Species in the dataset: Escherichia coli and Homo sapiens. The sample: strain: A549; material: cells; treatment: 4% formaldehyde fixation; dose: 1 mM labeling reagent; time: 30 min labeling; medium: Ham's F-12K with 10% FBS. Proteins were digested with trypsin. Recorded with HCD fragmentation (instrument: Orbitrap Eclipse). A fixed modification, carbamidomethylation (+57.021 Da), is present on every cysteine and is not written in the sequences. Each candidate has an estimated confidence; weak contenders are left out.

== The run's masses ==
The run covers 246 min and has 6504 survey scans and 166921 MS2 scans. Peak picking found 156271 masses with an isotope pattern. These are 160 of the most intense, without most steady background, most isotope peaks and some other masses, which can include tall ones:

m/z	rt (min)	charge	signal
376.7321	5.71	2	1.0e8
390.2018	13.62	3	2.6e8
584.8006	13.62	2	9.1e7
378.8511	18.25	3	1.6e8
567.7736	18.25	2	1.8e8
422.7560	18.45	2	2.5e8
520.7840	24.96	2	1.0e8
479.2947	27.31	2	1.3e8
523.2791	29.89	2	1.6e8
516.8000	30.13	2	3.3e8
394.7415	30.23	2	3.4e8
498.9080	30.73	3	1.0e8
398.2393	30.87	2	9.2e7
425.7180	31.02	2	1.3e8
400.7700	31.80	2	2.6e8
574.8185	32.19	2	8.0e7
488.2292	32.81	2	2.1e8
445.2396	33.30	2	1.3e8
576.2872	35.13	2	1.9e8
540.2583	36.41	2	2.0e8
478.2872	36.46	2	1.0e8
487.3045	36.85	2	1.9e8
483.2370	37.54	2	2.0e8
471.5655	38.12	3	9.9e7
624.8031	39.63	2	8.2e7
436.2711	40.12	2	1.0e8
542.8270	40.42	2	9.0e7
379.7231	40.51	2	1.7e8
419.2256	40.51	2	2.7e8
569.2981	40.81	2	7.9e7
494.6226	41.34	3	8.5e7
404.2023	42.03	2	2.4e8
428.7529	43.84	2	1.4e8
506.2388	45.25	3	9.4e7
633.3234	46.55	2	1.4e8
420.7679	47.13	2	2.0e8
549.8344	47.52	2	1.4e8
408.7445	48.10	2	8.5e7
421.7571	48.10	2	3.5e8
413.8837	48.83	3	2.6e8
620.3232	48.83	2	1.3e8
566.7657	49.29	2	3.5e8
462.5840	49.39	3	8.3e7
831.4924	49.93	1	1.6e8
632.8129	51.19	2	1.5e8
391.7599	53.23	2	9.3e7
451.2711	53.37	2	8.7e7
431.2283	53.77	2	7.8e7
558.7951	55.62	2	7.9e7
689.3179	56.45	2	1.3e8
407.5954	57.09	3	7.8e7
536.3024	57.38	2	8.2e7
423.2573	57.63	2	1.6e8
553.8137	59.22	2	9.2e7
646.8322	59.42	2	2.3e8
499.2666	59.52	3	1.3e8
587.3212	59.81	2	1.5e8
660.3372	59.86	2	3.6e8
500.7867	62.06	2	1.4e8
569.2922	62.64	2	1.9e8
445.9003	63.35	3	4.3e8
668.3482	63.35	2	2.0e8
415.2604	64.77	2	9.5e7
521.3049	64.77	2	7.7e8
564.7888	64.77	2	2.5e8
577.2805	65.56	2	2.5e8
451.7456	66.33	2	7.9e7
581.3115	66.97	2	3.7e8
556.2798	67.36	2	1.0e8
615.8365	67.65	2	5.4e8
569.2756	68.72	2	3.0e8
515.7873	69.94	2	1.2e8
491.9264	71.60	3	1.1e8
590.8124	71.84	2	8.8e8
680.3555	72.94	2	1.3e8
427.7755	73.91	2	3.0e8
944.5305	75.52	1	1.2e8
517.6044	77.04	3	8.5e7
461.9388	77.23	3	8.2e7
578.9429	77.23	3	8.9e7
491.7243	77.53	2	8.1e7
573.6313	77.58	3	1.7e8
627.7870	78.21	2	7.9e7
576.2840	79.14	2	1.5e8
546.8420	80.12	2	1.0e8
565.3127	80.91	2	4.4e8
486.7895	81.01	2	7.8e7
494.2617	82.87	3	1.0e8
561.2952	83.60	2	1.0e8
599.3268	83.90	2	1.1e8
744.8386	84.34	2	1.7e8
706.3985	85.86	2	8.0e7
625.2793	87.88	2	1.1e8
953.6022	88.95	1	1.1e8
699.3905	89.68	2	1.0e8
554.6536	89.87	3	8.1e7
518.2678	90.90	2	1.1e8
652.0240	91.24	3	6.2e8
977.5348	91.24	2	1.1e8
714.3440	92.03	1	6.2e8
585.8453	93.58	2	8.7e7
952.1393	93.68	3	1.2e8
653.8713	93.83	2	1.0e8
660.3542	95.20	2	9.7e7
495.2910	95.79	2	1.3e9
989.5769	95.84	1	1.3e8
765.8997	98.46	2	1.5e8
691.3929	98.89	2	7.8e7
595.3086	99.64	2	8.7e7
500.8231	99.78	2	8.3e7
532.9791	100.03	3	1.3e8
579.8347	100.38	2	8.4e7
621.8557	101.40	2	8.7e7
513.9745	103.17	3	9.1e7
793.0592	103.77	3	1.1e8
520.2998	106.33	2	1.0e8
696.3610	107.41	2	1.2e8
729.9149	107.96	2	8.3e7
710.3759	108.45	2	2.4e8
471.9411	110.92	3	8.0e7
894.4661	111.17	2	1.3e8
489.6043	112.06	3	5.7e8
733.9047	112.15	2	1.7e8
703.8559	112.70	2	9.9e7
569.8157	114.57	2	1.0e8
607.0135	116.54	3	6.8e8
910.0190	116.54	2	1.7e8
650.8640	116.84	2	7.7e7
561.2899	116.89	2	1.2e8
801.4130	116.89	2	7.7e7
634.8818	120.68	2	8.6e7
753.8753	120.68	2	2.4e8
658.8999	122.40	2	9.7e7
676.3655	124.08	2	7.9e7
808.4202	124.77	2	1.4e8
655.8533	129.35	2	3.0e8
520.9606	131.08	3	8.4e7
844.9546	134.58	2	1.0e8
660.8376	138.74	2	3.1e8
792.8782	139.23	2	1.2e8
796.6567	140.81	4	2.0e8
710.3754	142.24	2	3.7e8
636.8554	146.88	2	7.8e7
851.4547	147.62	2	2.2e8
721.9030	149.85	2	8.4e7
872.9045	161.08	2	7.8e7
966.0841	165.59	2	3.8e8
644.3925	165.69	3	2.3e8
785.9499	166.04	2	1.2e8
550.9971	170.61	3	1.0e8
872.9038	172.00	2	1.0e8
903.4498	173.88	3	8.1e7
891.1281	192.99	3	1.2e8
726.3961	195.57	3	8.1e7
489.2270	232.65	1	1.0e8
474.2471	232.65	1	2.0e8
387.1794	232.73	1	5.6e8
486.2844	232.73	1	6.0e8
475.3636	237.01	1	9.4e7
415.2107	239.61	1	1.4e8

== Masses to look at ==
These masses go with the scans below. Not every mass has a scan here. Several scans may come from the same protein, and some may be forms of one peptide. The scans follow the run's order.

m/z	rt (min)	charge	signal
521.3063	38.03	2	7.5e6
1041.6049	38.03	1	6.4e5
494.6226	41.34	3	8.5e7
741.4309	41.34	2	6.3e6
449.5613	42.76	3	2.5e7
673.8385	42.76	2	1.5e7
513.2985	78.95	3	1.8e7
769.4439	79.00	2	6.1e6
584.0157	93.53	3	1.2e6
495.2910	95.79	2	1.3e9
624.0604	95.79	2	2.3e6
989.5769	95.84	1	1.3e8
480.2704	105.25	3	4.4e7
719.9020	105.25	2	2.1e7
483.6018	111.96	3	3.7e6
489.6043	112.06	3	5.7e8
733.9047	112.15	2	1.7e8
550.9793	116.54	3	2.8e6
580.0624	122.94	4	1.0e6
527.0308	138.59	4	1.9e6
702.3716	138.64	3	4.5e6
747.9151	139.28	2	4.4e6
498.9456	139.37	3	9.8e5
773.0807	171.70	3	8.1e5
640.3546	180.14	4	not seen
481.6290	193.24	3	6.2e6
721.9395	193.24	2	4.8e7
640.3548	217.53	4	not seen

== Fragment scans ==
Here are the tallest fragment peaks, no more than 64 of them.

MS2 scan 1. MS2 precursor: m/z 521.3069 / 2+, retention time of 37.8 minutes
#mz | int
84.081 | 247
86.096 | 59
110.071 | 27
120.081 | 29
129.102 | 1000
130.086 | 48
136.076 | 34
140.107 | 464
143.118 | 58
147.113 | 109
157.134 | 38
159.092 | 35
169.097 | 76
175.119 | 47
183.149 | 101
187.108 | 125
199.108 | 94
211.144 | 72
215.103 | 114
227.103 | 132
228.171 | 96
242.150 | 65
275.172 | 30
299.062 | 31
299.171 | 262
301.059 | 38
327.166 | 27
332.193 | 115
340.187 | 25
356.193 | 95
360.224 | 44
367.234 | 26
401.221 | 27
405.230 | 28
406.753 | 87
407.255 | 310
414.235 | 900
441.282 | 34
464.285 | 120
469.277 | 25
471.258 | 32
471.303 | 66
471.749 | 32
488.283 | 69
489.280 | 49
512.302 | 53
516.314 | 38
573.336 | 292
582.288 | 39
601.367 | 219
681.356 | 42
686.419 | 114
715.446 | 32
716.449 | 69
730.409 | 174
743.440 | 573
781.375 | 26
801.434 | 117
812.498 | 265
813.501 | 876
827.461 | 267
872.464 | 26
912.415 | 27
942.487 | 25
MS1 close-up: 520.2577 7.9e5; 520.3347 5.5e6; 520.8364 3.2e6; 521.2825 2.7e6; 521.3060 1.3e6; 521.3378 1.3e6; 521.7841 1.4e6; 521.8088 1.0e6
Best match: GGK(+56.03)GLGK(+56.03)GGAK [fairly confident]
Peak annotations: 84.081 (imm. K-NH3); 86.096 (imm. L/I); 129.102 (y1-H2O); 130.086 (y1-NH3); 147.113 (y1); 275.172 (y3); 299.171 (b3); 332.193 (y4); 356.193 (b4); 441.282 (a5); 464.285 (y9 2+); 469.277 (b5); 512.302 (precursor-H2O 2+); 516.314 (y5); 573.336 (y6); 686.419 (y7); 743.440 (y8)

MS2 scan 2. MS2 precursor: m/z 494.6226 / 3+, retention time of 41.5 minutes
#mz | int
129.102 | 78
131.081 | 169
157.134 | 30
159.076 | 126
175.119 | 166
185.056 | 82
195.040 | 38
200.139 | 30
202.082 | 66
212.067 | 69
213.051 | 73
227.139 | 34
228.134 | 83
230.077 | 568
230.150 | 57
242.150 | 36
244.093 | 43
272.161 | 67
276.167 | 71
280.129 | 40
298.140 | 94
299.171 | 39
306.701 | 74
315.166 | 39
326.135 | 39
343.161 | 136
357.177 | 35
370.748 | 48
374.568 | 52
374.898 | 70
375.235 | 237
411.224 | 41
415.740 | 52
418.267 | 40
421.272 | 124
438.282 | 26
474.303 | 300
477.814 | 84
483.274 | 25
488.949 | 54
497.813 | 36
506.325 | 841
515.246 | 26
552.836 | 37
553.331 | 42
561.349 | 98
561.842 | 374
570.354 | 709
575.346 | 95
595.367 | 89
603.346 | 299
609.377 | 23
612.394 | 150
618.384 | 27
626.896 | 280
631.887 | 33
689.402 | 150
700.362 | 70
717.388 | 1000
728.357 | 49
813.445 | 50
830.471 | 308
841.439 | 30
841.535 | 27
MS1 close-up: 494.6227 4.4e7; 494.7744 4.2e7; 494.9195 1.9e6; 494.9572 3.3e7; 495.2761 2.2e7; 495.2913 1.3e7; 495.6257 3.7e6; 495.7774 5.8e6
Best match: DNIQGITKPAIRR [confident]
Peak annotations: 175.119 (y1); 200.139 (internal-NI-CO); 202.082 (a2); 212.067 (b2-H2O); 213.051 (b2-NH3); 228.134 (internal-NI); 230.077 (b2); 230.150 (internal-TK); 242.150 (internal-IQ); 299.171 (internal-IQG); 306.701 (y5 2+); 315.166 (a3); 326.135 (b3-NH3); 343.161 (b3); 370.748 (y6 2+); 418.267 (y11 3+); 421.272 (y7 2+); 438.282 (internal-PAIR); 477.814 (y8 2+); 488.949 (precursor-NH3 3+); 497.813 (y9-NH3 2+); 506.325 (y9 2+); 561.349 (y10-H2O 2+); 561.842 (y10-NH3 2+); 570.354 (y10 2+); 595.367 (y5-NH3); 612.394 (y5); 618.384 (y11-NH3 2+); 626.896 (y11 2+); 841.535 (y7)
Looks chimeric with: SAINEVVTR, 2+, precursor 494.77. Ions: 159.076 (b2); 272.161 (b3); 276.167 (y2); 375.235 (y3); 474.303 (y4); 515.246 (b5); 603.346 (y5); 717.388 (y6); 830.471 (y7)

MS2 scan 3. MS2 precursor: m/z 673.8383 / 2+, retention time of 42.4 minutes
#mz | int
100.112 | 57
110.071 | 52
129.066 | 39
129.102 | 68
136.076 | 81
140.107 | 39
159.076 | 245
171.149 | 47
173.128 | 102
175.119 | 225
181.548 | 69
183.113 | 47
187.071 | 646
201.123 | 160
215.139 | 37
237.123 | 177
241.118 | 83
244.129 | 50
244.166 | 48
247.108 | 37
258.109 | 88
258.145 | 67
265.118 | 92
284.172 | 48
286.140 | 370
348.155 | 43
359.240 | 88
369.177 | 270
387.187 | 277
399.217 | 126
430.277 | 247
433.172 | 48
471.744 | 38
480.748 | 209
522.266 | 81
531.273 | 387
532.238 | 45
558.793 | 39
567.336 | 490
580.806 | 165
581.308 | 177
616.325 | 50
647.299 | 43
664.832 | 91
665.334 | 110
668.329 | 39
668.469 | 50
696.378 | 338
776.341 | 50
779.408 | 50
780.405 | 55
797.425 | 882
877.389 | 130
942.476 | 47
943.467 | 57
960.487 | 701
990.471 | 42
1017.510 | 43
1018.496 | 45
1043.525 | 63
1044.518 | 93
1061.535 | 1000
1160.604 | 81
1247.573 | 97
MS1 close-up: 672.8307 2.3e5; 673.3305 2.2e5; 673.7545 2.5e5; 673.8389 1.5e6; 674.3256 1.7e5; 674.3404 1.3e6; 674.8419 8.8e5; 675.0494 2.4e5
Best match: DAVTYTEHAK(+56.03)R [fairly confident]
Peak annotations: 110.071 (imm. H); 136.076 (imm. Y); 159.076 (a2); 173.128 (internal-VT-CO); 175.119 (y1); 183.113 (internal-VT-H2O); 187.071 (b2); 201.123 (internal-VT); 237.123 (internal-TY-CO); 247.108 (internal-TY-H2O); 258.145 (a3); 265.118 (internal-TY); 286.140 (b3); 359.240 (y2); 369.177 (b4-H2O); 387.187 (b4); 399.217 (y6 2+); 430.277 (y3); 471.744 (y7-H2O 2+); 480.748 (y7 2+); 522.266 (y8-H2O 2+); 531.273 (y8 2+); 532.238 (b5-H2O); 567.336 (y4); 580.806 (y9 2+); 581.308 (y9 2+ iso1); 616.325 (y10 2+); 664.832 (precursor-H2O 2+); 665.334 (precursor-H2O 2+ iso1); 696.378 (y5); 779.408 (y6-H2O); 780.405 (y6-NH3); 797.425 (y6); 942.476 (y7-H2O); 943.467 (y7-NH3); 960.487 (y7); 1043.525 (y8-H2O); 1044.518 (y8-NH3); 1061.535 (y8); 1160.604 (y9)

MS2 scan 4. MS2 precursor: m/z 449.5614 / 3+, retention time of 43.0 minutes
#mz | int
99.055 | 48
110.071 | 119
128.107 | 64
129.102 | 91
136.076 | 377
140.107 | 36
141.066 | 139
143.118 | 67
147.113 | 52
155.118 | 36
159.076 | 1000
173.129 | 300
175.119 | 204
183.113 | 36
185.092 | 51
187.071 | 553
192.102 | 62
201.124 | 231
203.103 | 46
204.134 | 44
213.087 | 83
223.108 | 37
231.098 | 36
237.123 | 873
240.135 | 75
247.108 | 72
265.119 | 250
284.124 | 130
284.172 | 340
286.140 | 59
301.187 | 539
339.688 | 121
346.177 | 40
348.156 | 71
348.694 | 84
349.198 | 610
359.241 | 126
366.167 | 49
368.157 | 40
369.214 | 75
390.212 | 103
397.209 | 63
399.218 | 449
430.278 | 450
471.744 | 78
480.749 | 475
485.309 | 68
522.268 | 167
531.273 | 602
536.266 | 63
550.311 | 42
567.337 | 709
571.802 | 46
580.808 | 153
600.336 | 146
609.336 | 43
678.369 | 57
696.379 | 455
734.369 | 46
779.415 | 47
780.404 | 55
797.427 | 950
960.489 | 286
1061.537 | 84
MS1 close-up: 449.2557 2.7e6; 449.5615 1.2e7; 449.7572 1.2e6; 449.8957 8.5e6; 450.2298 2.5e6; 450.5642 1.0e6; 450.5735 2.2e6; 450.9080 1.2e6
The same neutral mass as scan 3, in a different charge state. Recurring here: scan 3's y5, y6, y6 2+, y7, y7 2+, y8, y8 2+ and y9 2+.
Best match: DAVTYTEHAK(+56.03)R [fairly confident]
Peak annotations: 110.071 (imm. H); 136.076 (imm. Y); 159.076 (a2); 173.129 (internal-VT-CO); 175.119 (y1); 183.113 (internal-VT-H2O); 187.071 (b2); 201.124 (internal-VT); 203.103 (internal-TE-CO); 213.087 (internal-TE-H2O); 231.098 (internal-TE); 237.123 (internal-TY-CO); 247.108 (internal-TY-H2O); 265.119 (internal-TY); 284.172 (y4 2+); 286.140 (b3); 339.688 (y5-H2O 2+); 348.156 (internal-TYT-H2O); 348.694 (y5 2+); 359.241 (y2); 366.167 (internal-TYT); 368.157 (internal-TEH); 390.212 (y6-H2O 2+); 399.218 (y6 2+); 430.278 (y3); 471.744 (y7-H2O 2+); 480.749 (y7 2+); 522.268 (y8-H2O 2+); 531.273 (y8 2+); 550.311 (y4-NH3); 567.337 (y4); 571.802 (y9-H2O 2+); 580.808 (y9 2+); 678.369 (y5-H2O); 696.379 (y5); 779.415 (y6-H2O); 780.404 (y6-NH3); 797.427 (y6); 960.489 (y7); 1061.537 (y8)

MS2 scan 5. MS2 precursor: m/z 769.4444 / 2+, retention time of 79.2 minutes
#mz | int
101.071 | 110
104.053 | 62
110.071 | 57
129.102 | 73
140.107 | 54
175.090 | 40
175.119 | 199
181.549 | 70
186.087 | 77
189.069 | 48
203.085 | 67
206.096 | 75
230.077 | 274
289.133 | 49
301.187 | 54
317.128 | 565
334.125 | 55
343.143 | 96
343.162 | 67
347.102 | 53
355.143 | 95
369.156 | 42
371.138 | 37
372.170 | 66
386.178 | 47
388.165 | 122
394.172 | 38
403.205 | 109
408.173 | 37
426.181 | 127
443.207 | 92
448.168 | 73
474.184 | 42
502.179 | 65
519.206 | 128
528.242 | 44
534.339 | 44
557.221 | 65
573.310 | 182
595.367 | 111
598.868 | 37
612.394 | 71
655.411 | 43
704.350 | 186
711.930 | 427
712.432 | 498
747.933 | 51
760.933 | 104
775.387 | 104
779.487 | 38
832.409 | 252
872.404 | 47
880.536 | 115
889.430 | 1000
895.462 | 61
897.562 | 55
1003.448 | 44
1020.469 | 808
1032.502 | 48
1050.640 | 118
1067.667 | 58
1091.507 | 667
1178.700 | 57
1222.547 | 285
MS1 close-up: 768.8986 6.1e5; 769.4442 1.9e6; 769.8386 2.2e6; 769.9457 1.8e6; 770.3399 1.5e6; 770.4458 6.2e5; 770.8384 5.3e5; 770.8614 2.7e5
Against scan 2, this peptide measures about 56.03 Da heavier. The peaks in common include scan 2's b2, b3, y1 and y5. Shifted by that mass, divided by the ion's charge: scan 2's y7 to 897.562, y9 2+ to 534.339.
Best match: DNIQGITK(+56.03)PAIRR [fairly confident]
Peak annotations: 101.071 (imm. Q); 175.119 (y1); 230.077 (b2); 343.162 (b3); 528.242 (b5); 534.339 (y9 2+); 595.367 (y5-NH3); 612.394 (y5); 711.930 (y12 2+); 712.432 (y12 2+ iso1); 760.933 (precursor-NH3 2+); 779.487 (y6-NH3); 880.536 (y7-NH3); 897.562 (y7); 1050.640 (y9-NH3); 1067.667 (y9); 1178.700 (y10-NH3)

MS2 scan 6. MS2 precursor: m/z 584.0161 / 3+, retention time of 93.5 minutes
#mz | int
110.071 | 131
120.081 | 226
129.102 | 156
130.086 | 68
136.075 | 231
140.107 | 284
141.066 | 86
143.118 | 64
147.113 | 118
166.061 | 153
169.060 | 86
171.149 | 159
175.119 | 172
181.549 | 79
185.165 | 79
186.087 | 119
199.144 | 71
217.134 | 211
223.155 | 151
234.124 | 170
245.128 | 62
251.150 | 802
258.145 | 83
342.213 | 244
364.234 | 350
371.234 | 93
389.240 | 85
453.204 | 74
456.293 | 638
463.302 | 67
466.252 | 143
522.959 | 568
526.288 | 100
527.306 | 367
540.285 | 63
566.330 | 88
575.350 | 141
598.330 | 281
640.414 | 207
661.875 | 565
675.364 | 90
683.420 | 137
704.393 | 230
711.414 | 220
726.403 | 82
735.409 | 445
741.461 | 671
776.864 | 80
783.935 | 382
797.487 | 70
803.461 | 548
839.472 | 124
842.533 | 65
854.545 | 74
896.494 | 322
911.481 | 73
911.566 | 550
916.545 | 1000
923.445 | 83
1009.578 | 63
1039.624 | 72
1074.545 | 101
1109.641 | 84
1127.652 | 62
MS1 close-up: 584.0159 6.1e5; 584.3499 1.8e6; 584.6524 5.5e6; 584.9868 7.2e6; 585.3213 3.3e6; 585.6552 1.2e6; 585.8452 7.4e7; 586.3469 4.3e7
Best match: VLRDNIQGITK(+56.03)PAIR [fairly confident]
Peak annotations: 175.119 (y1); 185.165 (a2); 342.213 (y3-NH3); 371.234 (y6 2+); 456.293 (y4); 598.330 (b5); 640.414 (y5); 683.420 (a6); 711.414 (b6); 741.461 (y6); 839.472 (b7); 854.545 (y7); 896.494 (b8); 911.566 (y8); 1009.578 (b9); 1039.624 (y9)

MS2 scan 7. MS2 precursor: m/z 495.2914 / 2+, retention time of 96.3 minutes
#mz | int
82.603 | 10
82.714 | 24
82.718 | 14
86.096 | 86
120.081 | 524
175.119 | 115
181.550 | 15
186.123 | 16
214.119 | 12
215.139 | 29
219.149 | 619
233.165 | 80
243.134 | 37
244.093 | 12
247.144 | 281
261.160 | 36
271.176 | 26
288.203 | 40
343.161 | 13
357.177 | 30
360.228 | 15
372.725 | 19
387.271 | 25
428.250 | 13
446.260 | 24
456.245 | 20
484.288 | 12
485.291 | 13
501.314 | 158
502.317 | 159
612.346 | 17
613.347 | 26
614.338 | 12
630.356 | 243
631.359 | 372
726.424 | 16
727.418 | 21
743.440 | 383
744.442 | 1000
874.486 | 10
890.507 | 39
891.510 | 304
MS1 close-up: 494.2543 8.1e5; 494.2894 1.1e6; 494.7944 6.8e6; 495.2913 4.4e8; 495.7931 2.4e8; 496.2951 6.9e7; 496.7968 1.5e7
Best match: VFLENVIR [confident]
Peak annotations: 86.096 (imm. L/I); 120.081 (imm. F); 175.119 (y1); 186.123 (internal-NV-CO); 214.119 (internal-NV); 215.139 (internal-LE-CO); 219.149 (a2); 233.165 (internal-FL-CO); 243.134 (internal-LE); 244.093 (internal-EN); 247.144 (b2); 261.160 (internal-FL); 271.176 (y2-NH3); 288.203 (y2); 343.161 (internal-ENV); 357.177 (internal-LEN); 360.228 (b3); 387.271 (y3); 456.245 (internal-LENV); 484.288 (y4-NH3); 501.314 (y4); 612.346 (y5-H2O); 630.356 (y5); 743.440 (y6); 890.507 (y7)

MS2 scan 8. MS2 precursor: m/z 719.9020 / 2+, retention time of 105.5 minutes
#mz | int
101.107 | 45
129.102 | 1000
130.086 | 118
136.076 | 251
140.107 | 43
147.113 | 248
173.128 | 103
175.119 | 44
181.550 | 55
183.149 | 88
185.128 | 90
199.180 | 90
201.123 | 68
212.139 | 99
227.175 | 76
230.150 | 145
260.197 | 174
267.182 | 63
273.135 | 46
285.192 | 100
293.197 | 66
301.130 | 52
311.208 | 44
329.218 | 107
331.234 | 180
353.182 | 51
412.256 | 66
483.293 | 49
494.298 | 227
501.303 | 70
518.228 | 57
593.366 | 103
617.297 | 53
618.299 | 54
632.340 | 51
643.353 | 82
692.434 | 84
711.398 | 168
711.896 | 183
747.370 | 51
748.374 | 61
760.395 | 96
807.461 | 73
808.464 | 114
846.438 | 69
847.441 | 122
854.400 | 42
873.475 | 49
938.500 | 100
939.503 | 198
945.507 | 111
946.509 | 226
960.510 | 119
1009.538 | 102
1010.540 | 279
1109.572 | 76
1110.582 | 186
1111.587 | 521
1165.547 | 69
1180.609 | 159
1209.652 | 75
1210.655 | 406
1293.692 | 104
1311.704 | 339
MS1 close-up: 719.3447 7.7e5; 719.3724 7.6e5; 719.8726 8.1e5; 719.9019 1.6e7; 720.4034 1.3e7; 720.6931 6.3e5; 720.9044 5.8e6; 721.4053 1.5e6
Best match: KTVTAMDVVYALK [confident]
Peak annotations: 101.107 (a1); 129.102 (y1-H2O); 130.086 (y1-NH3); 136.076 (imm. Y); 147.113 (y1); 212.139 (b2-H2O); 230.150 (b2); 260.197 (y2); 311.208 (b3-H2O); 329.218 (b3); 331.234 (y3); 412.256 (b4-H2O); 483.293 (b5-H2O); 494.298 (y4); 501.303 (b5); 593.366 (y5); 632.340 (b6); 692.434 (y6); 747.370 (b7); 807.461 (y7); 846.438 (b8); 938.500 (y8); 945.507 (b9); 1009.538 (y9); 1110.582 (y10); 1209.652 (y11)

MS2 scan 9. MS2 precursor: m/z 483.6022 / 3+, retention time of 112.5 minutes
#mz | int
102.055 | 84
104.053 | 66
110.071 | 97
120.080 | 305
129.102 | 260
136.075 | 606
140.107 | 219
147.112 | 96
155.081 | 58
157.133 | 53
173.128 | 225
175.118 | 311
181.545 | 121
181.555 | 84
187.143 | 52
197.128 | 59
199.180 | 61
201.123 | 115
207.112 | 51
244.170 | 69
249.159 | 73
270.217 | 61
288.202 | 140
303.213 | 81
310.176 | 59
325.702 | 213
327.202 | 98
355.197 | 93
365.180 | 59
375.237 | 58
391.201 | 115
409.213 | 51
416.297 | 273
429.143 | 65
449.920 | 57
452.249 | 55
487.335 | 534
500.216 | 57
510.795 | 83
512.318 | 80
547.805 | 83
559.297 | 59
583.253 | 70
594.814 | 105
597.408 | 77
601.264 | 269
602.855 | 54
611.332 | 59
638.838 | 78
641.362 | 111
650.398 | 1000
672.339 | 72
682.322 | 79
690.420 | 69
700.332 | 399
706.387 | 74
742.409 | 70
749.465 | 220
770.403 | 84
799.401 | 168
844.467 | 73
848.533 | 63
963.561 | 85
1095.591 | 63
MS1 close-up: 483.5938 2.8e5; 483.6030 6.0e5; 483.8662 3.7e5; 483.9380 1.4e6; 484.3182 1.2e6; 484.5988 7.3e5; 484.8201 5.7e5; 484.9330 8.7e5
Best match: TVT(-18.01)AMDVVYALKR [fairly confident]
Peak annotations: 104.053 (imm. M); 136.075 (imm. Y); 155.081 (internal-T(-18.01)A); 173.128 (a2); 175.118 (y1); 201.123 (b2); 244.170 (y4 2+); 303.213 (y2); 325.702 (y5 2+); 327.202 (a4); 355.197 (b4); 375.237 (y6 2+); 416.297 (y3); 449.920 (y12 3+); 487.335 (y4); 547.805 (y9 2+); 583.253 (b6-H2O); 601.264 (b6); 650.398 (y5); 672.339 (a7); 682.322 (b7-H2O); 700.332 (b7); 749.465 (y6); 799.401 (b8); 848.533 (y7); 963.561 (y8)

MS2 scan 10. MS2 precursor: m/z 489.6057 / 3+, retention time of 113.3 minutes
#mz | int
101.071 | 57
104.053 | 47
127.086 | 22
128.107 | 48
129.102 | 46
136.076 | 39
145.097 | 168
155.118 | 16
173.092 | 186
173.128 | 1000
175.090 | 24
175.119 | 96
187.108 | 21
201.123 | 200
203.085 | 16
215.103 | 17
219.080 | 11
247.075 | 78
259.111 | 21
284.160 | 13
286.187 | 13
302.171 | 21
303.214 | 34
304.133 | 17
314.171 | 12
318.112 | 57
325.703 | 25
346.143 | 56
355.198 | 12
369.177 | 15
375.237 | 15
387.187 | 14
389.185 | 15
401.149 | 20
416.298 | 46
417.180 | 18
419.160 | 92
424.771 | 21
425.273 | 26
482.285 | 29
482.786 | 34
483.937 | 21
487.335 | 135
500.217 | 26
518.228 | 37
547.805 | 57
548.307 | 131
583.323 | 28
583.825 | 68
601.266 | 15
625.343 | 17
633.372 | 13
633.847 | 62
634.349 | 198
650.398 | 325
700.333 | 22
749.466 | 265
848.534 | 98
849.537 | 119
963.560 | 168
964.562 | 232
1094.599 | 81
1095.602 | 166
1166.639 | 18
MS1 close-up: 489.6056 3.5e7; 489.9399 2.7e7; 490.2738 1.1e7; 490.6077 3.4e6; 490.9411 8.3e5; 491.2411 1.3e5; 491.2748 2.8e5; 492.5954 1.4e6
Against scan 9, this peptide measures about 18.01 Da heavier. Recurring here: that scan's y4, y5, y5 2+, y6, y6 2+, y7, y8 and y9 2+.
Best match: TVTAMDVVYALKR [confident]
Peak annotations: 104.053 (imm. M); 136.076 (imm. Y); 145.097 (internal-TA-CO); 173.092 (internal-TA); 173.128 (a2); 175.090 (internal-AM-CO); 175.119 (y1); 187.108 (internal-DV-CO); 201.123 (b2); 203.085 (internal-AM); 215.103 (internal-DV); 219.080 (internal-MD-CO); 247.075 (internal-MD); 284.160 (b3-H2O); 286.187 (y2-NH3); 302.171 (b3); 303.214 (y2); 304.133 (internal-TAM); 314.171 (internal-DVV); 318.112 (internal-AMD); 325.703 (y5 2+); 346.143 (internal-MDV); 355.198 (b4-H2O); 375.237 (y6 2+); 416.298 (y3); 417.180 (internal-AMDV); 419.160 (internal-TAMD); 424.771 (y7 2+); 482.285 (y8 2+); 482.786 (y8 2+ iso1); 487.335 (y4); 547.805 (y9 2+); 583.323 (y10 2+); 601.266 (b6-H2O); 633.372 (y5-NH3); 633.847 (y11 2+); 650.398 (y5); 700.333 (b7-H2O); 749.466 (y6); 848.534 (y7); 963.560 (y8); 1094.599 (y9)

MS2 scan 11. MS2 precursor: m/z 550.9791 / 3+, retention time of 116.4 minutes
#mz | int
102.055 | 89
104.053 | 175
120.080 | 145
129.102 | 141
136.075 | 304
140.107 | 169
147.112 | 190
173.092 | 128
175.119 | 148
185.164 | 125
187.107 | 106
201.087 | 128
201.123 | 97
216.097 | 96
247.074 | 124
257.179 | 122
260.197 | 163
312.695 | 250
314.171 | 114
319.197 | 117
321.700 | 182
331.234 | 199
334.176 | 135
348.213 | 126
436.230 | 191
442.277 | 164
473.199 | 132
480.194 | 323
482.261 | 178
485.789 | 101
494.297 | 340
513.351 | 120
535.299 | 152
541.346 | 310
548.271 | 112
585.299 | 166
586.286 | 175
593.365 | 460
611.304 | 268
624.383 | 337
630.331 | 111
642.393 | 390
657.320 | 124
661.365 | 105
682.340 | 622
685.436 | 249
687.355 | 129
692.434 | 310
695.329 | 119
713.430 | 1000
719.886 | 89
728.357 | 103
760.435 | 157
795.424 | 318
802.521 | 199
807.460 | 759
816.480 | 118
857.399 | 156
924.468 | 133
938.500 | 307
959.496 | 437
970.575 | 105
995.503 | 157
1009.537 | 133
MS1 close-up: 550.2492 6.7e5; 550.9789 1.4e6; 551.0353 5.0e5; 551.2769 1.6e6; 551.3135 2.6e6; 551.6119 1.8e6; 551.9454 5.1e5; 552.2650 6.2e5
Against scan 8, this peptide measures about 212.13 Da heavier. The peaks in common include scan 8's y2, y3, y4, y5, y6, y7, y8 and y9. Shifted by that mass: that scan's b2 to 442.277 (b3 here), b3 to 541.346 (b4 here), b5 to 713.430 (b6 here), b7 to 959.496 (b8 here).
Best match: RK(+56.03)TVTAMDVVYALK [fairly confident]
Peak annotations: 104.053 (imm. M); 129.102 (y1-H2O); 136.075 (imm. Y); 147.112 (y1); 173.092 (internal-TA); 201.123 (internal-TV); 247.074 (internal-MD); 260.197 (y2); 312.695 (b5-H2O 2+); 314.171 (internal-DVV); 321.700 (b5 2+); 331.234 (y3); 334.176 (internal-VYA); 348.213 (b6-H2O 2+); 442.277 (b3); 494.297 (y4); 513.351 (a4); 541.346 (b4); 593.365 (y5); 624.383 (b5-H2O); 642.393 (b5); 685.436 (a6); 692.434 (y6); 713.430 (b6); 807.460 (y7); 938.500 (y8); 959.496 (b8); 1009.537 (y9)

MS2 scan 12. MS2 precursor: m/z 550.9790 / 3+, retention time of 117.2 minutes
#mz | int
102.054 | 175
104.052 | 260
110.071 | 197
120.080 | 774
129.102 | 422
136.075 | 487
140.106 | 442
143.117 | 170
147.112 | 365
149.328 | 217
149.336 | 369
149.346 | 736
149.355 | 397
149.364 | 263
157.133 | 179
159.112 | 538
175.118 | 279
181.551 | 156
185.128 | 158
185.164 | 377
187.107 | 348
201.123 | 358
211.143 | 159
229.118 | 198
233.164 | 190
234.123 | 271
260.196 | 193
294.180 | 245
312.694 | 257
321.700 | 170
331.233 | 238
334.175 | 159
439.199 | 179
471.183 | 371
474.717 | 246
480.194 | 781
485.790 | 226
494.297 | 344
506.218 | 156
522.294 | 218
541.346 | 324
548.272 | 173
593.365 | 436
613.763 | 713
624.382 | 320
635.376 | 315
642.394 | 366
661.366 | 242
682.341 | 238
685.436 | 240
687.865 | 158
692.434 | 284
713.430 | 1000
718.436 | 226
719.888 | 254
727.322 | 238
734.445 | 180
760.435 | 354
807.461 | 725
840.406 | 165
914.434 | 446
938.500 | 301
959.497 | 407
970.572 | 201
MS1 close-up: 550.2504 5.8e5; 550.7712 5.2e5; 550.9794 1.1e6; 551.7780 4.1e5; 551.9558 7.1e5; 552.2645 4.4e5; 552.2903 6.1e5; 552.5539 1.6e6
Same precursor as scan 11. The peaks in common include scan 11's y1, y2, y3, y4, y5, y6, y7 and y8.
Best match: RK(+56.03)TVTAMDVVYALK [fairly confident]
Peak annotations: 104.052 (imm. M); 129.102 (y1-H2O); 136.075 (imm. Y); 147.112 (y1); 260.196 (y2); 312.694 (b5-H2O 2+); 321.700 (b5 2+); 331.233 (y3); 334.175 (internal-VYA); 494.297 (y4); 541.346 (b4); 593.365 (y5); 624.382 (b5-H2O); 642.394 (b5); 685.436 (a6); 692.434 (y6); 713.430 (b6); 807.461 (y7); 938.500 (y8); 959.497 (b8)

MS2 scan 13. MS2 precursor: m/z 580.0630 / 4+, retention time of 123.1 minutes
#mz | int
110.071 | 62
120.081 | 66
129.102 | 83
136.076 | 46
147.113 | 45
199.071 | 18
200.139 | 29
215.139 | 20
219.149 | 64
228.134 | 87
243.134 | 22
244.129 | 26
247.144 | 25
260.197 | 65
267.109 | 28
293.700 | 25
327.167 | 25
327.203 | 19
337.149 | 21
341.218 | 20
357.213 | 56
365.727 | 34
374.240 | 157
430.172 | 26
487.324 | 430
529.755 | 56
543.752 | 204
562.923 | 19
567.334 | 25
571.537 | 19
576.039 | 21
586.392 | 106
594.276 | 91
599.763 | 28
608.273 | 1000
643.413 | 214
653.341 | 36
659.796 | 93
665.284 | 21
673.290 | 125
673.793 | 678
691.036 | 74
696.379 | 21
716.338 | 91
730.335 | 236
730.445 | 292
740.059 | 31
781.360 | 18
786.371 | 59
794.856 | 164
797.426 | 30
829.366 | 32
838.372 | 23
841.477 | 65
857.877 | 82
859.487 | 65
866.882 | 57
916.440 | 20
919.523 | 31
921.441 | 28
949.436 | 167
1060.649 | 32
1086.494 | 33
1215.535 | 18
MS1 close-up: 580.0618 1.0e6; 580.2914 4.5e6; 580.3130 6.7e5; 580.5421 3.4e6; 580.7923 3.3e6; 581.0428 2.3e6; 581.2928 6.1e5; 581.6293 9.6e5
Best match: VFLENVIRDAVTYTEHAK(+56.03)R [tentative]
Peak annotations: 110.071 (imm. H); 120.081 (imm. F); 136.076 (imm. Y); 219.149 (a2); 247.144 (b2); 567.334 (y4); 653.341 (y16 3+); 691.036 (y17 3+); 696.379 (y5); 740.059 (y18 3+); 797.426 (y6)

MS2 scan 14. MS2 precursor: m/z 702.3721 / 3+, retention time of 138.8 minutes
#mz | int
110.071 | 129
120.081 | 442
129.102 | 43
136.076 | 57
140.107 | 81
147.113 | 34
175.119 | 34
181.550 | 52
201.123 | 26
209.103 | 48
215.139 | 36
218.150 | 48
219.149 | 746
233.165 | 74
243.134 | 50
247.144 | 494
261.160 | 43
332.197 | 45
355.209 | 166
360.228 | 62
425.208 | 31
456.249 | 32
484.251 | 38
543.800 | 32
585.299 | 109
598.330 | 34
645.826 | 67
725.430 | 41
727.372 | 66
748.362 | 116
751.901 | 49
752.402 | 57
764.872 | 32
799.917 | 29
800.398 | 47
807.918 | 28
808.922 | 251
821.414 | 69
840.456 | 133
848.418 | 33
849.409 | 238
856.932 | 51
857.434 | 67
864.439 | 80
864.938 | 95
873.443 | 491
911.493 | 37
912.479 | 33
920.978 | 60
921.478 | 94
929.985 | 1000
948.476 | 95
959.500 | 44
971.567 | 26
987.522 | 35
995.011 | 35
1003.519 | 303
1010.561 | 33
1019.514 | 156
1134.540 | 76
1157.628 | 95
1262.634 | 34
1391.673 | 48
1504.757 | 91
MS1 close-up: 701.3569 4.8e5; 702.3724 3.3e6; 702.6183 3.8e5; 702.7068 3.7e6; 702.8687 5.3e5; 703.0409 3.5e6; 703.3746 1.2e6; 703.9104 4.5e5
Best match: VFLENVIRDAVTYTEHAK [confident]
Peak annotations: 110.071 (imm. H); 120.081 (imm. F); 129.102 (y1-H2O); 136.076 (imm. Y); 147.113 (y1); 201.123 (y2-NH3); 209.103 (internal-HA); 215.139 (internal-LE-CO); 218.150 (y2); 219.149 (a2); 233.165 (internal-FL-CO); 243.134 (internal-LE); 247.144 (b2); 261.160 (internal-FL); 355.209 (y3); 360.228 (b3); 425.208 (y7 2+); 484.251 (y4); 543.800 (b9 2+); 585.299 (y5); 645.826 (y11 2+); 748.362 (y6); 751.901 (y13 2+); 752.402 (b13-NH3 2+); 799.917 (y14-H2O 2+); 808.922 (y14 2+); 849.409 (y7); 864.439 (y15-H2O 2+); 864.938 (y15-NH3 2+); 873.443 (y15 2+); 920.978 (y16-H2O 2+); 921.478 (y16-NH3 2+); 929.985 (y16 2+); 948.476 (y8); 971.567 (b8); 995.011 (y17-NH3 2+); 1003.519 (y17 2+); 1019.514 (y9); 1134.540 (y10); 1157.628 (b10)

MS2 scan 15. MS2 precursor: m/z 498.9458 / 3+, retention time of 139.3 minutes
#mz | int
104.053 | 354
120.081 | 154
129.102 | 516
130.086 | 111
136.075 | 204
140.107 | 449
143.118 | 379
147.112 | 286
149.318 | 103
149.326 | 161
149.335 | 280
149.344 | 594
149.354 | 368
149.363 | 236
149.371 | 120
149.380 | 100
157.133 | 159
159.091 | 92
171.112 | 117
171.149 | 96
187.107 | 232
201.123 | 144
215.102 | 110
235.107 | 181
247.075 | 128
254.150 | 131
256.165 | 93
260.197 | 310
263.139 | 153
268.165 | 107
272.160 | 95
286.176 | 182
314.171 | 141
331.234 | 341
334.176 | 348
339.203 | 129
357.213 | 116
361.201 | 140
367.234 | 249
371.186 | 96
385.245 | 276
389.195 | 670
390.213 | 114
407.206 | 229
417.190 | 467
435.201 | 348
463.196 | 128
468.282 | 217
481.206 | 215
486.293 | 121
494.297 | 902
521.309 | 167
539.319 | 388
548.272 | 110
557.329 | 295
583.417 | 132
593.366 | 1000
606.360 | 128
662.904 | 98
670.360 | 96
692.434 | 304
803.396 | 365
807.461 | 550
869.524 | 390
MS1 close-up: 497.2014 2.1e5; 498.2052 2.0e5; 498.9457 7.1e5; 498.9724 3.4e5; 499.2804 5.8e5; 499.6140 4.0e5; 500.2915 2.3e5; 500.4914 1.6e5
Against scan 8, the neutral mass is about 56.03 Da heavier. The peaks in common include scan 8's y1, y2, y3, y4, y5, y6 and y7. Shifted by that mass: scan 8's b2 to 286.176, b3 to 385.245, b5 to 557.329, b7 to 803.396.
Best match: (+56.03)-KTVTAMDVVYALK [tentative]; K(+56.03)TVTAMDVVYALK [doubtful]
The site of the modification is ambiguous.
Peak annotations (first sequence): 104.053 (imm. M); 129.102 (y1-H2O); 130.086 (y1-NH3); 136.075 (imm. Y); 147.112 (y1); 157.133 (a1); 187.107 (internal-DV-CO); 201.123 (internal-TV); 215.102 (internal-DV); 235.107 (internal-YA); 247.075 (internal-MD); 254.150 (internal-VTA-H2O); 260.197 (y2); 263.139 (internal-VY); 268.165 (b2-H2O); 272.160 (internal-VTA); 286.176 (b2); 314.171 (internal-DVV); 331.234 (y3); 334.176 (internal-VYA); 367.234 (b3-H2O); 385.245 (b3); 468.282 (b4-H2O); 486.293 (b4); 494.297 (y4); 539.319 (b5-H2O); 557.329 (b5); 593.366 (y5); 670.360 (b6-H2O); 692.434 (y6); 803.396 (b7); 807.461 (y7)

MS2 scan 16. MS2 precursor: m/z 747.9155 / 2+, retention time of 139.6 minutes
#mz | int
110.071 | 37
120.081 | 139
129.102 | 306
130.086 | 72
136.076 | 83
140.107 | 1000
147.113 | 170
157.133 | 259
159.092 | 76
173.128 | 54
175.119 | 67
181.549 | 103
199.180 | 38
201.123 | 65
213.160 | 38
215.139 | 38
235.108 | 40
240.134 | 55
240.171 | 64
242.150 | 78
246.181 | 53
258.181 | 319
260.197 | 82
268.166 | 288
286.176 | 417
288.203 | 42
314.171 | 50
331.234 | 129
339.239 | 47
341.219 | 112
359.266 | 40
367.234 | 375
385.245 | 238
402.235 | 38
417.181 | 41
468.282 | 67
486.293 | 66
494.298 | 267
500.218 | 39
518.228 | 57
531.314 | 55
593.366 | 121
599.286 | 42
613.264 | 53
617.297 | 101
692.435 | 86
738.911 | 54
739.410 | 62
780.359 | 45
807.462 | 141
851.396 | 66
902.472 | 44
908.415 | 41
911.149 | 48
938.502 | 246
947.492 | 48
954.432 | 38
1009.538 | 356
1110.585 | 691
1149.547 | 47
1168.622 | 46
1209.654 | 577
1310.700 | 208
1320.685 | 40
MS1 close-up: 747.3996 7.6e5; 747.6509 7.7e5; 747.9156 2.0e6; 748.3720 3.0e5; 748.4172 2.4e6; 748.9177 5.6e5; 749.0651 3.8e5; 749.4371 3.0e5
Relative to scan 8, this peptide measures about 56.03 Da heavier. The peaks in common include scan 8's y4, y5, y6, y7, y8, y9, y10 and y11. Shifted by that mass: that scan's b2 to 286.176, b3 to 385.245, b8 to 902.472.
Best match: K(+56.03)TVTAMDVVYALK [fairly confident]
Peak annotations: 129.102 (y1-H2O); 130.086 (y1-NH3); 136.076 (imm. Y); 147.113 (y1); 157.133 (a1); 173.128 (internal-TV-CO); 201.123 (internal-TV); 235.108 (internal-YA); 258.181 (a2); 260.197 (y2); 268.166 (b2-H2O); 286.176 (b2); 314.171 (internal-DVV); 331.234 (y3); 367.234 (b3-H2O); 385.245 (b3); 417.181 (internal-AMDV); 468.282 (b4-H2O); 486.293 (b4); 494.298 (y4); 593.366 (y5); 692.435 (y6); 738.911 (precursor-H2O 2+); 739.410 (precursor-H2O 2+ iso1); 807.462 (y7); 902.472 (b8); 938.502 (y8); 1009.538 (y9); 1110.585 (y10); 1209.654 (y11); 1310.700 (y12)

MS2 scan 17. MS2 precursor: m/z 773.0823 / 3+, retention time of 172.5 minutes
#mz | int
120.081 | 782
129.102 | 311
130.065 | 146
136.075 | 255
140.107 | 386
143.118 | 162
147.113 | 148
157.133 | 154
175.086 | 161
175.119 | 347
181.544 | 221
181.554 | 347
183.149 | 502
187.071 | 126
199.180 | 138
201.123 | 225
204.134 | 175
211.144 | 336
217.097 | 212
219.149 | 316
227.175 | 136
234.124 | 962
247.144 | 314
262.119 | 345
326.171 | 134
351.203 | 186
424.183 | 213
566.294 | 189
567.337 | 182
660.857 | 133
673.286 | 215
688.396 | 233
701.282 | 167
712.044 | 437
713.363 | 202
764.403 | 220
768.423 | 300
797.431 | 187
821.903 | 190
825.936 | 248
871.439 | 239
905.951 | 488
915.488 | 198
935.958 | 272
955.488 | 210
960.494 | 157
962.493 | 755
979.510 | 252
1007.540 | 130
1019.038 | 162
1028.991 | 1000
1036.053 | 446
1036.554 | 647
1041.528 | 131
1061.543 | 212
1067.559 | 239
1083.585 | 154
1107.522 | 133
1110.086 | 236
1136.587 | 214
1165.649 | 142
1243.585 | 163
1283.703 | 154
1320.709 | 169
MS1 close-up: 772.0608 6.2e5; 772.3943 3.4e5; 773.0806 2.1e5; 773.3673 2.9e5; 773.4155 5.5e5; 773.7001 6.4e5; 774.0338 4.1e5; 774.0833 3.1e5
Best match: VFLENVIRDAVTYTEHAK(+56.03)R [doubtful]
Peak annotations: 120.081 (imm. F); 136.075 (imm. Y); 175.119 (y1); 219.149 (a2); 247.144 (b2); 567.337 (y4); 797.431 (y6); 960.494 (y7); 979.510 (y16 2+); 1036.053 (y17 2+); 1036.554 (y17 2+ iso1); 1061.543 (y8)

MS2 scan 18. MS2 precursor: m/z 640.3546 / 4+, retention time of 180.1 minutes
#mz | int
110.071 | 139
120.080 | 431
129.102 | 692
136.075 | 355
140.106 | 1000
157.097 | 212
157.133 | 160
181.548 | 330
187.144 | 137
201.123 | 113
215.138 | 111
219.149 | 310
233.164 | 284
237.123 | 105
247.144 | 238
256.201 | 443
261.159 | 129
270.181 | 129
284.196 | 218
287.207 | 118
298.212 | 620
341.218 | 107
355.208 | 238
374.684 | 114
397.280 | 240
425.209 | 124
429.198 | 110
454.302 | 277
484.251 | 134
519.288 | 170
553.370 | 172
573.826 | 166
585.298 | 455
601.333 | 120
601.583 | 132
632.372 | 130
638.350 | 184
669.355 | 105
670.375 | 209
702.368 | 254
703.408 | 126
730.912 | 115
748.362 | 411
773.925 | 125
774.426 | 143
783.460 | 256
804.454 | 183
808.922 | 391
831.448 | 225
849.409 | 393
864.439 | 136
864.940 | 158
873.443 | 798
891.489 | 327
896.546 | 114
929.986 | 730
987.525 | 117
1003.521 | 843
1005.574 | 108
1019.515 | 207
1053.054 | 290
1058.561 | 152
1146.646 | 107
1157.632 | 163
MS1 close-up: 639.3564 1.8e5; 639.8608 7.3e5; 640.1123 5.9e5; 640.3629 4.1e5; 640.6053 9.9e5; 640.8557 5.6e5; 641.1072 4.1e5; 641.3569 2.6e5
Relative to scan 14, this peptide measures about 453.29 Da heavier. Shared peaks include that scan's y6, y7, y7 2+, y9, y14 2+, y15 2+, y16 2+ and y17 2+.
Best match: GVLK(+56.03)VFLENVIRDAVTYTEHAK [fairly confident]
Peak annotations: 110.071 (imm. H); 120.080 (imm. F); 129.102 (a2); 136.075 (imm. Y); 157.097 (b2); 201.123 (y2-NH3); 219.149 (internal-VF-CO); 233.164 (internal-FL-CO); 247.144 (internal-VF); 256.201 (internal-K(+56.03)V-CO); 261.159 (internal-FL); 270.181 (b3); 284.196 (internal-K(+56.03)V); 298.212 (internal-LK(+56.03)); 355.208 (y3); 374.684 (y6 2+); 397.280 (internal-VLK(+56.03)); 425.209 (y7 2+); 454.302 (b4); 484.251 (y4); 553.370 (b5); 585.298 (y5); 601.333 (y20 4+); 601.583 (y20 4+ iso1); 669.355 (y17 3+); 702.368 (y12 2+); 748.362 (y6); 808.922 (y14 2+); 849.409 (y7); 864.439 (y15-H2O 2+); 864.940 (y15-H2O 2+ iso1); 873.443 (y15 2+); 929.986 (y16 2+); 1003.521 (y17 2+); 1019.515 (y9); 1053.054 (y18 2+)

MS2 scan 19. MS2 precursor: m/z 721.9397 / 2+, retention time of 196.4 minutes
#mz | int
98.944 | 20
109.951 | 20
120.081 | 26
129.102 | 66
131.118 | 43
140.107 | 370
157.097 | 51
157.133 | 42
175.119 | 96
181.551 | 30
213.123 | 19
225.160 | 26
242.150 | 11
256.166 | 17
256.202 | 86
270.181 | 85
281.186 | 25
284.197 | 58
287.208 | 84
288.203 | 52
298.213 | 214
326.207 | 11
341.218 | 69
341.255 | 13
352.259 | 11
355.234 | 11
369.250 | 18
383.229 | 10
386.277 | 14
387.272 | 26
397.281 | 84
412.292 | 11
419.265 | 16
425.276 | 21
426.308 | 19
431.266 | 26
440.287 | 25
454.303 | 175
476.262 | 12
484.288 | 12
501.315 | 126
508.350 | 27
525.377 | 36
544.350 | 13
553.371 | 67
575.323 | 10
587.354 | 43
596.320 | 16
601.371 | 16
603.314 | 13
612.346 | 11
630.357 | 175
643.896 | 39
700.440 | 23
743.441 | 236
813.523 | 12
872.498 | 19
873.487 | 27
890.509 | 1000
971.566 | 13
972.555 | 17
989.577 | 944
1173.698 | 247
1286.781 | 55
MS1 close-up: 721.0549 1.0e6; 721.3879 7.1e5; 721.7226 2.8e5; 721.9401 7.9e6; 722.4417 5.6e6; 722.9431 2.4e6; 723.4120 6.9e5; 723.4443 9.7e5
Relative to scan 18, this peptide measures about 1115.52 Da lighter. The peaks in common include that scan's b2, b3, b4 and b5.
Best match: GVLK(+56.03)VFLENVIR [fairly confident]
Peak annotations: 120.081 (imm. F); 129.102 (a2); 157.097 (b2); 175.119 (y1); 256.202 (internal-K(+56.03)V-CO); 270.181 (b3); 284.197 (internal-K(+56.03)V); 288.203 (y2); 298.213 (internal-LK(+56.03)); 387.272 (y3); 397.281 (internal-VLK(+56.03)); 426.308 (a4); 431.266 (internal-K(+56.03)VF); 454.303 (b4); 484.288 (y4-NH3); 501.315 (y4); 525.377 (a5); 544.350 (internal-LK(+56.03)VF); 553.371 (b5); 587.354 (y9 2+); 612.346 (y5-H2O); 630.357 (y5); 643.896 (y10 2+); 700.440 (b6); 743.441 (y6); 813.523 (b7); 872.498 (y7-H2O); 873.487 (y7-NH3); 890.509 (y7); 971.566 (y8-H2O); 972.555 (y8-NH3); 989.577 (y8); 1173.698 (y9); 1286.781 (y10)

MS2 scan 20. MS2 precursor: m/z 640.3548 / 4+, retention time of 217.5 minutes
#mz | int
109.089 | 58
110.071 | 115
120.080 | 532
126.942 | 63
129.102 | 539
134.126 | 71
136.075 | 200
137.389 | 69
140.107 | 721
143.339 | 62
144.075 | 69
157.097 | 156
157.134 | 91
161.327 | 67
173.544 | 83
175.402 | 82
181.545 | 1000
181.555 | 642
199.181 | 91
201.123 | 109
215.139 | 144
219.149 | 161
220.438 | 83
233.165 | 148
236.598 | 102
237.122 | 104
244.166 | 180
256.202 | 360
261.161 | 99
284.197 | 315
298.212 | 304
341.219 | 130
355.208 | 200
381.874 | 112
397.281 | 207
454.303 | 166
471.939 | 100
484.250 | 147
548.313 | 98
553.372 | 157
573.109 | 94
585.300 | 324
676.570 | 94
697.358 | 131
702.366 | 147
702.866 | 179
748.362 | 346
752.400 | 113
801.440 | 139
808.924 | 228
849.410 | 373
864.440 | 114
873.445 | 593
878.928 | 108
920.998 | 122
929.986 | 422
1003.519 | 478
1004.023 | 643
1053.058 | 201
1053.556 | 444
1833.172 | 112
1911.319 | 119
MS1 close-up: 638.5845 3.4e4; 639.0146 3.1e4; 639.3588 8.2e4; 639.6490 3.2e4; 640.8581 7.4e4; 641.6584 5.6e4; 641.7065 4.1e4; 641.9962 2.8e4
Same precursor as scan 18, but 37 min later. Shared peaks include scan 18's y6, y7, y12 2+, y14 2+, y15 2+, y16 2+, y17 2+ and y18 2+.
Best match: GVLK(+56.03)VFLENVIRDAVTYTEHAK [fairly confident]
Peak annotations: 110.071 (imm. H); 120.080 (imm. F); 129.102 (a2); 136.075 (imm. Y); 157.097 (b2); 201.123 (y2-NH3); 233.165 (internal-FL-CO); 256.202 (internal-K(+56.03)V-CO); 261.161 (internal-FL); 284.197 (internal-K(+56.03)V); 298.212 (internal-LK(+56.03)); 355.208 (y3); 397.281 (internal-VLK(+56.03)); 454.303 (b4); 484.250 (y4); 553.372 (b5); 585.300 (y5); 702.366 (y12 2+); 702.866 (y12 2+ iso1); 748.362 (y6); 801.440 (y20 3+); 808.924 (y14 2+); 849.410 (y7); 864.440 (y15-H2O 2+); 873.445 (y15 2+); 929.986 (y16 2+); 1003.519 (y17 2+); 1004.023 (y17 2+ iso1); 1053.058 (y18 2+); 1053.556 (y18 2+ iso1)

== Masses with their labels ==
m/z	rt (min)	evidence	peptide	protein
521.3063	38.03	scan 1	GGK(+56.03)GLGK(+56.03)GGAK	H4C1
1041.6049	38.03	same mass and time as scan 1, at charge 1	GGK(+56.03)GLGK(+56.03)GGAK	H4C1
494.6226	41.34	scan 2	DNIQGITKPAIRR	H4C1
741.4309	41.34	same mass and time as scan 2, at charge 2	DNIQGITKPAIRR	H4C1
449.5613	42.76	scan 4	DAVTYTEHAK(+56.03)R	H4C1
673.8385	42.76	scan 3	DAVTYTEHAK(+56.03)R	H4C1
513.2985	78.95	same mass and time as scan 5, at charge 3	DNIQGITK(+56.03)PAIRR	H4C1
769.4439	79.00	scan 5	DNIQGITK(+56.03)PAIRR	H4C1
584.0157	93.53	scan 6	VLRDNIQGITK(+56.03)PAIR	H4C1
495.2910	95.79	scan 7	VFLENVIR	H4C1
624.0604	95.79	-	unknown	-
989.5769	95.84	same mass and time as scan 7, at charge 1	VFLENVIR	H4C1
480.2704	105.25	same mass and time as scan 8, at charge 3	KTVTAMDVVYALK	H4C1
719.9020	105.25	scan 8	KTVTAMDVVYALK	H4C1
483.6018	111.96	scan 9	TVT(-18.01)AMDVVYALKR	H4C1
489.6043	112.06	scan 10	TVTAMDVVYALKR	H4C1
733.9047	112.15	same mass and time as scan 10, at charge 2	TVTAMDVVYALKR	H4C1
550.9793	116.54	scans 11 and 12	RK(+56.03)TVTAMDVVYALK	H4C1
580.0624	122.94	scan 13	VFLENVIRDAVTYTEHAK(+56.03)R (only a guess)	H4C1, if the peptide is right
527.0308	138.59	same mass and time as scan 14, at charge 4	VFLENVIRDAVTYTEHAK	H4C1
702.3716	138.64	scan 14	VFLENVIRDAVTYTEHAK	H4C1
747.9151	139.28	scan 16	K(+56.03)TVTAMDVVYALK	H4C1
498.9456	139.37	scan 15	(+56.03)-KTVTAMDVVYALK (site uncertain)	H4C1
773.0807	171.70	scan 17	VFLENVIRDAVTYTEHAK(+56.03)R (only a guess)	H4C1, if the peptide is right
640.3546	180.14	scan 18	GVLK(+56.03)VFLENVIRDAVTYTEHAK	H4C1
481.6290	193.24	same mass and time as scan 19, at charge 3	GVLK(+56.03)VFLENVIR	H4C1
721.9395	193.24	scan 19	GVLK(+56.03)VFLENVIR	H4C1
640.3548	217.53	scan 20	GVLK(+56.03)VFLENVIRDAVTYTEHAK	H4C1

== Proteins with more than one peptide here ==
- Scans 1, 2, 3, 4, 5, 6, 7, 8, 9, 10, 11, 12, 14, 15, 16, 18, 19 and 20: 11 peptides of Histone H4 (H4C1, P62805). These scans cover residues 7-17, 22-37 and 57-93 of its 103 residues. Scans 13 and 17 may belong here too.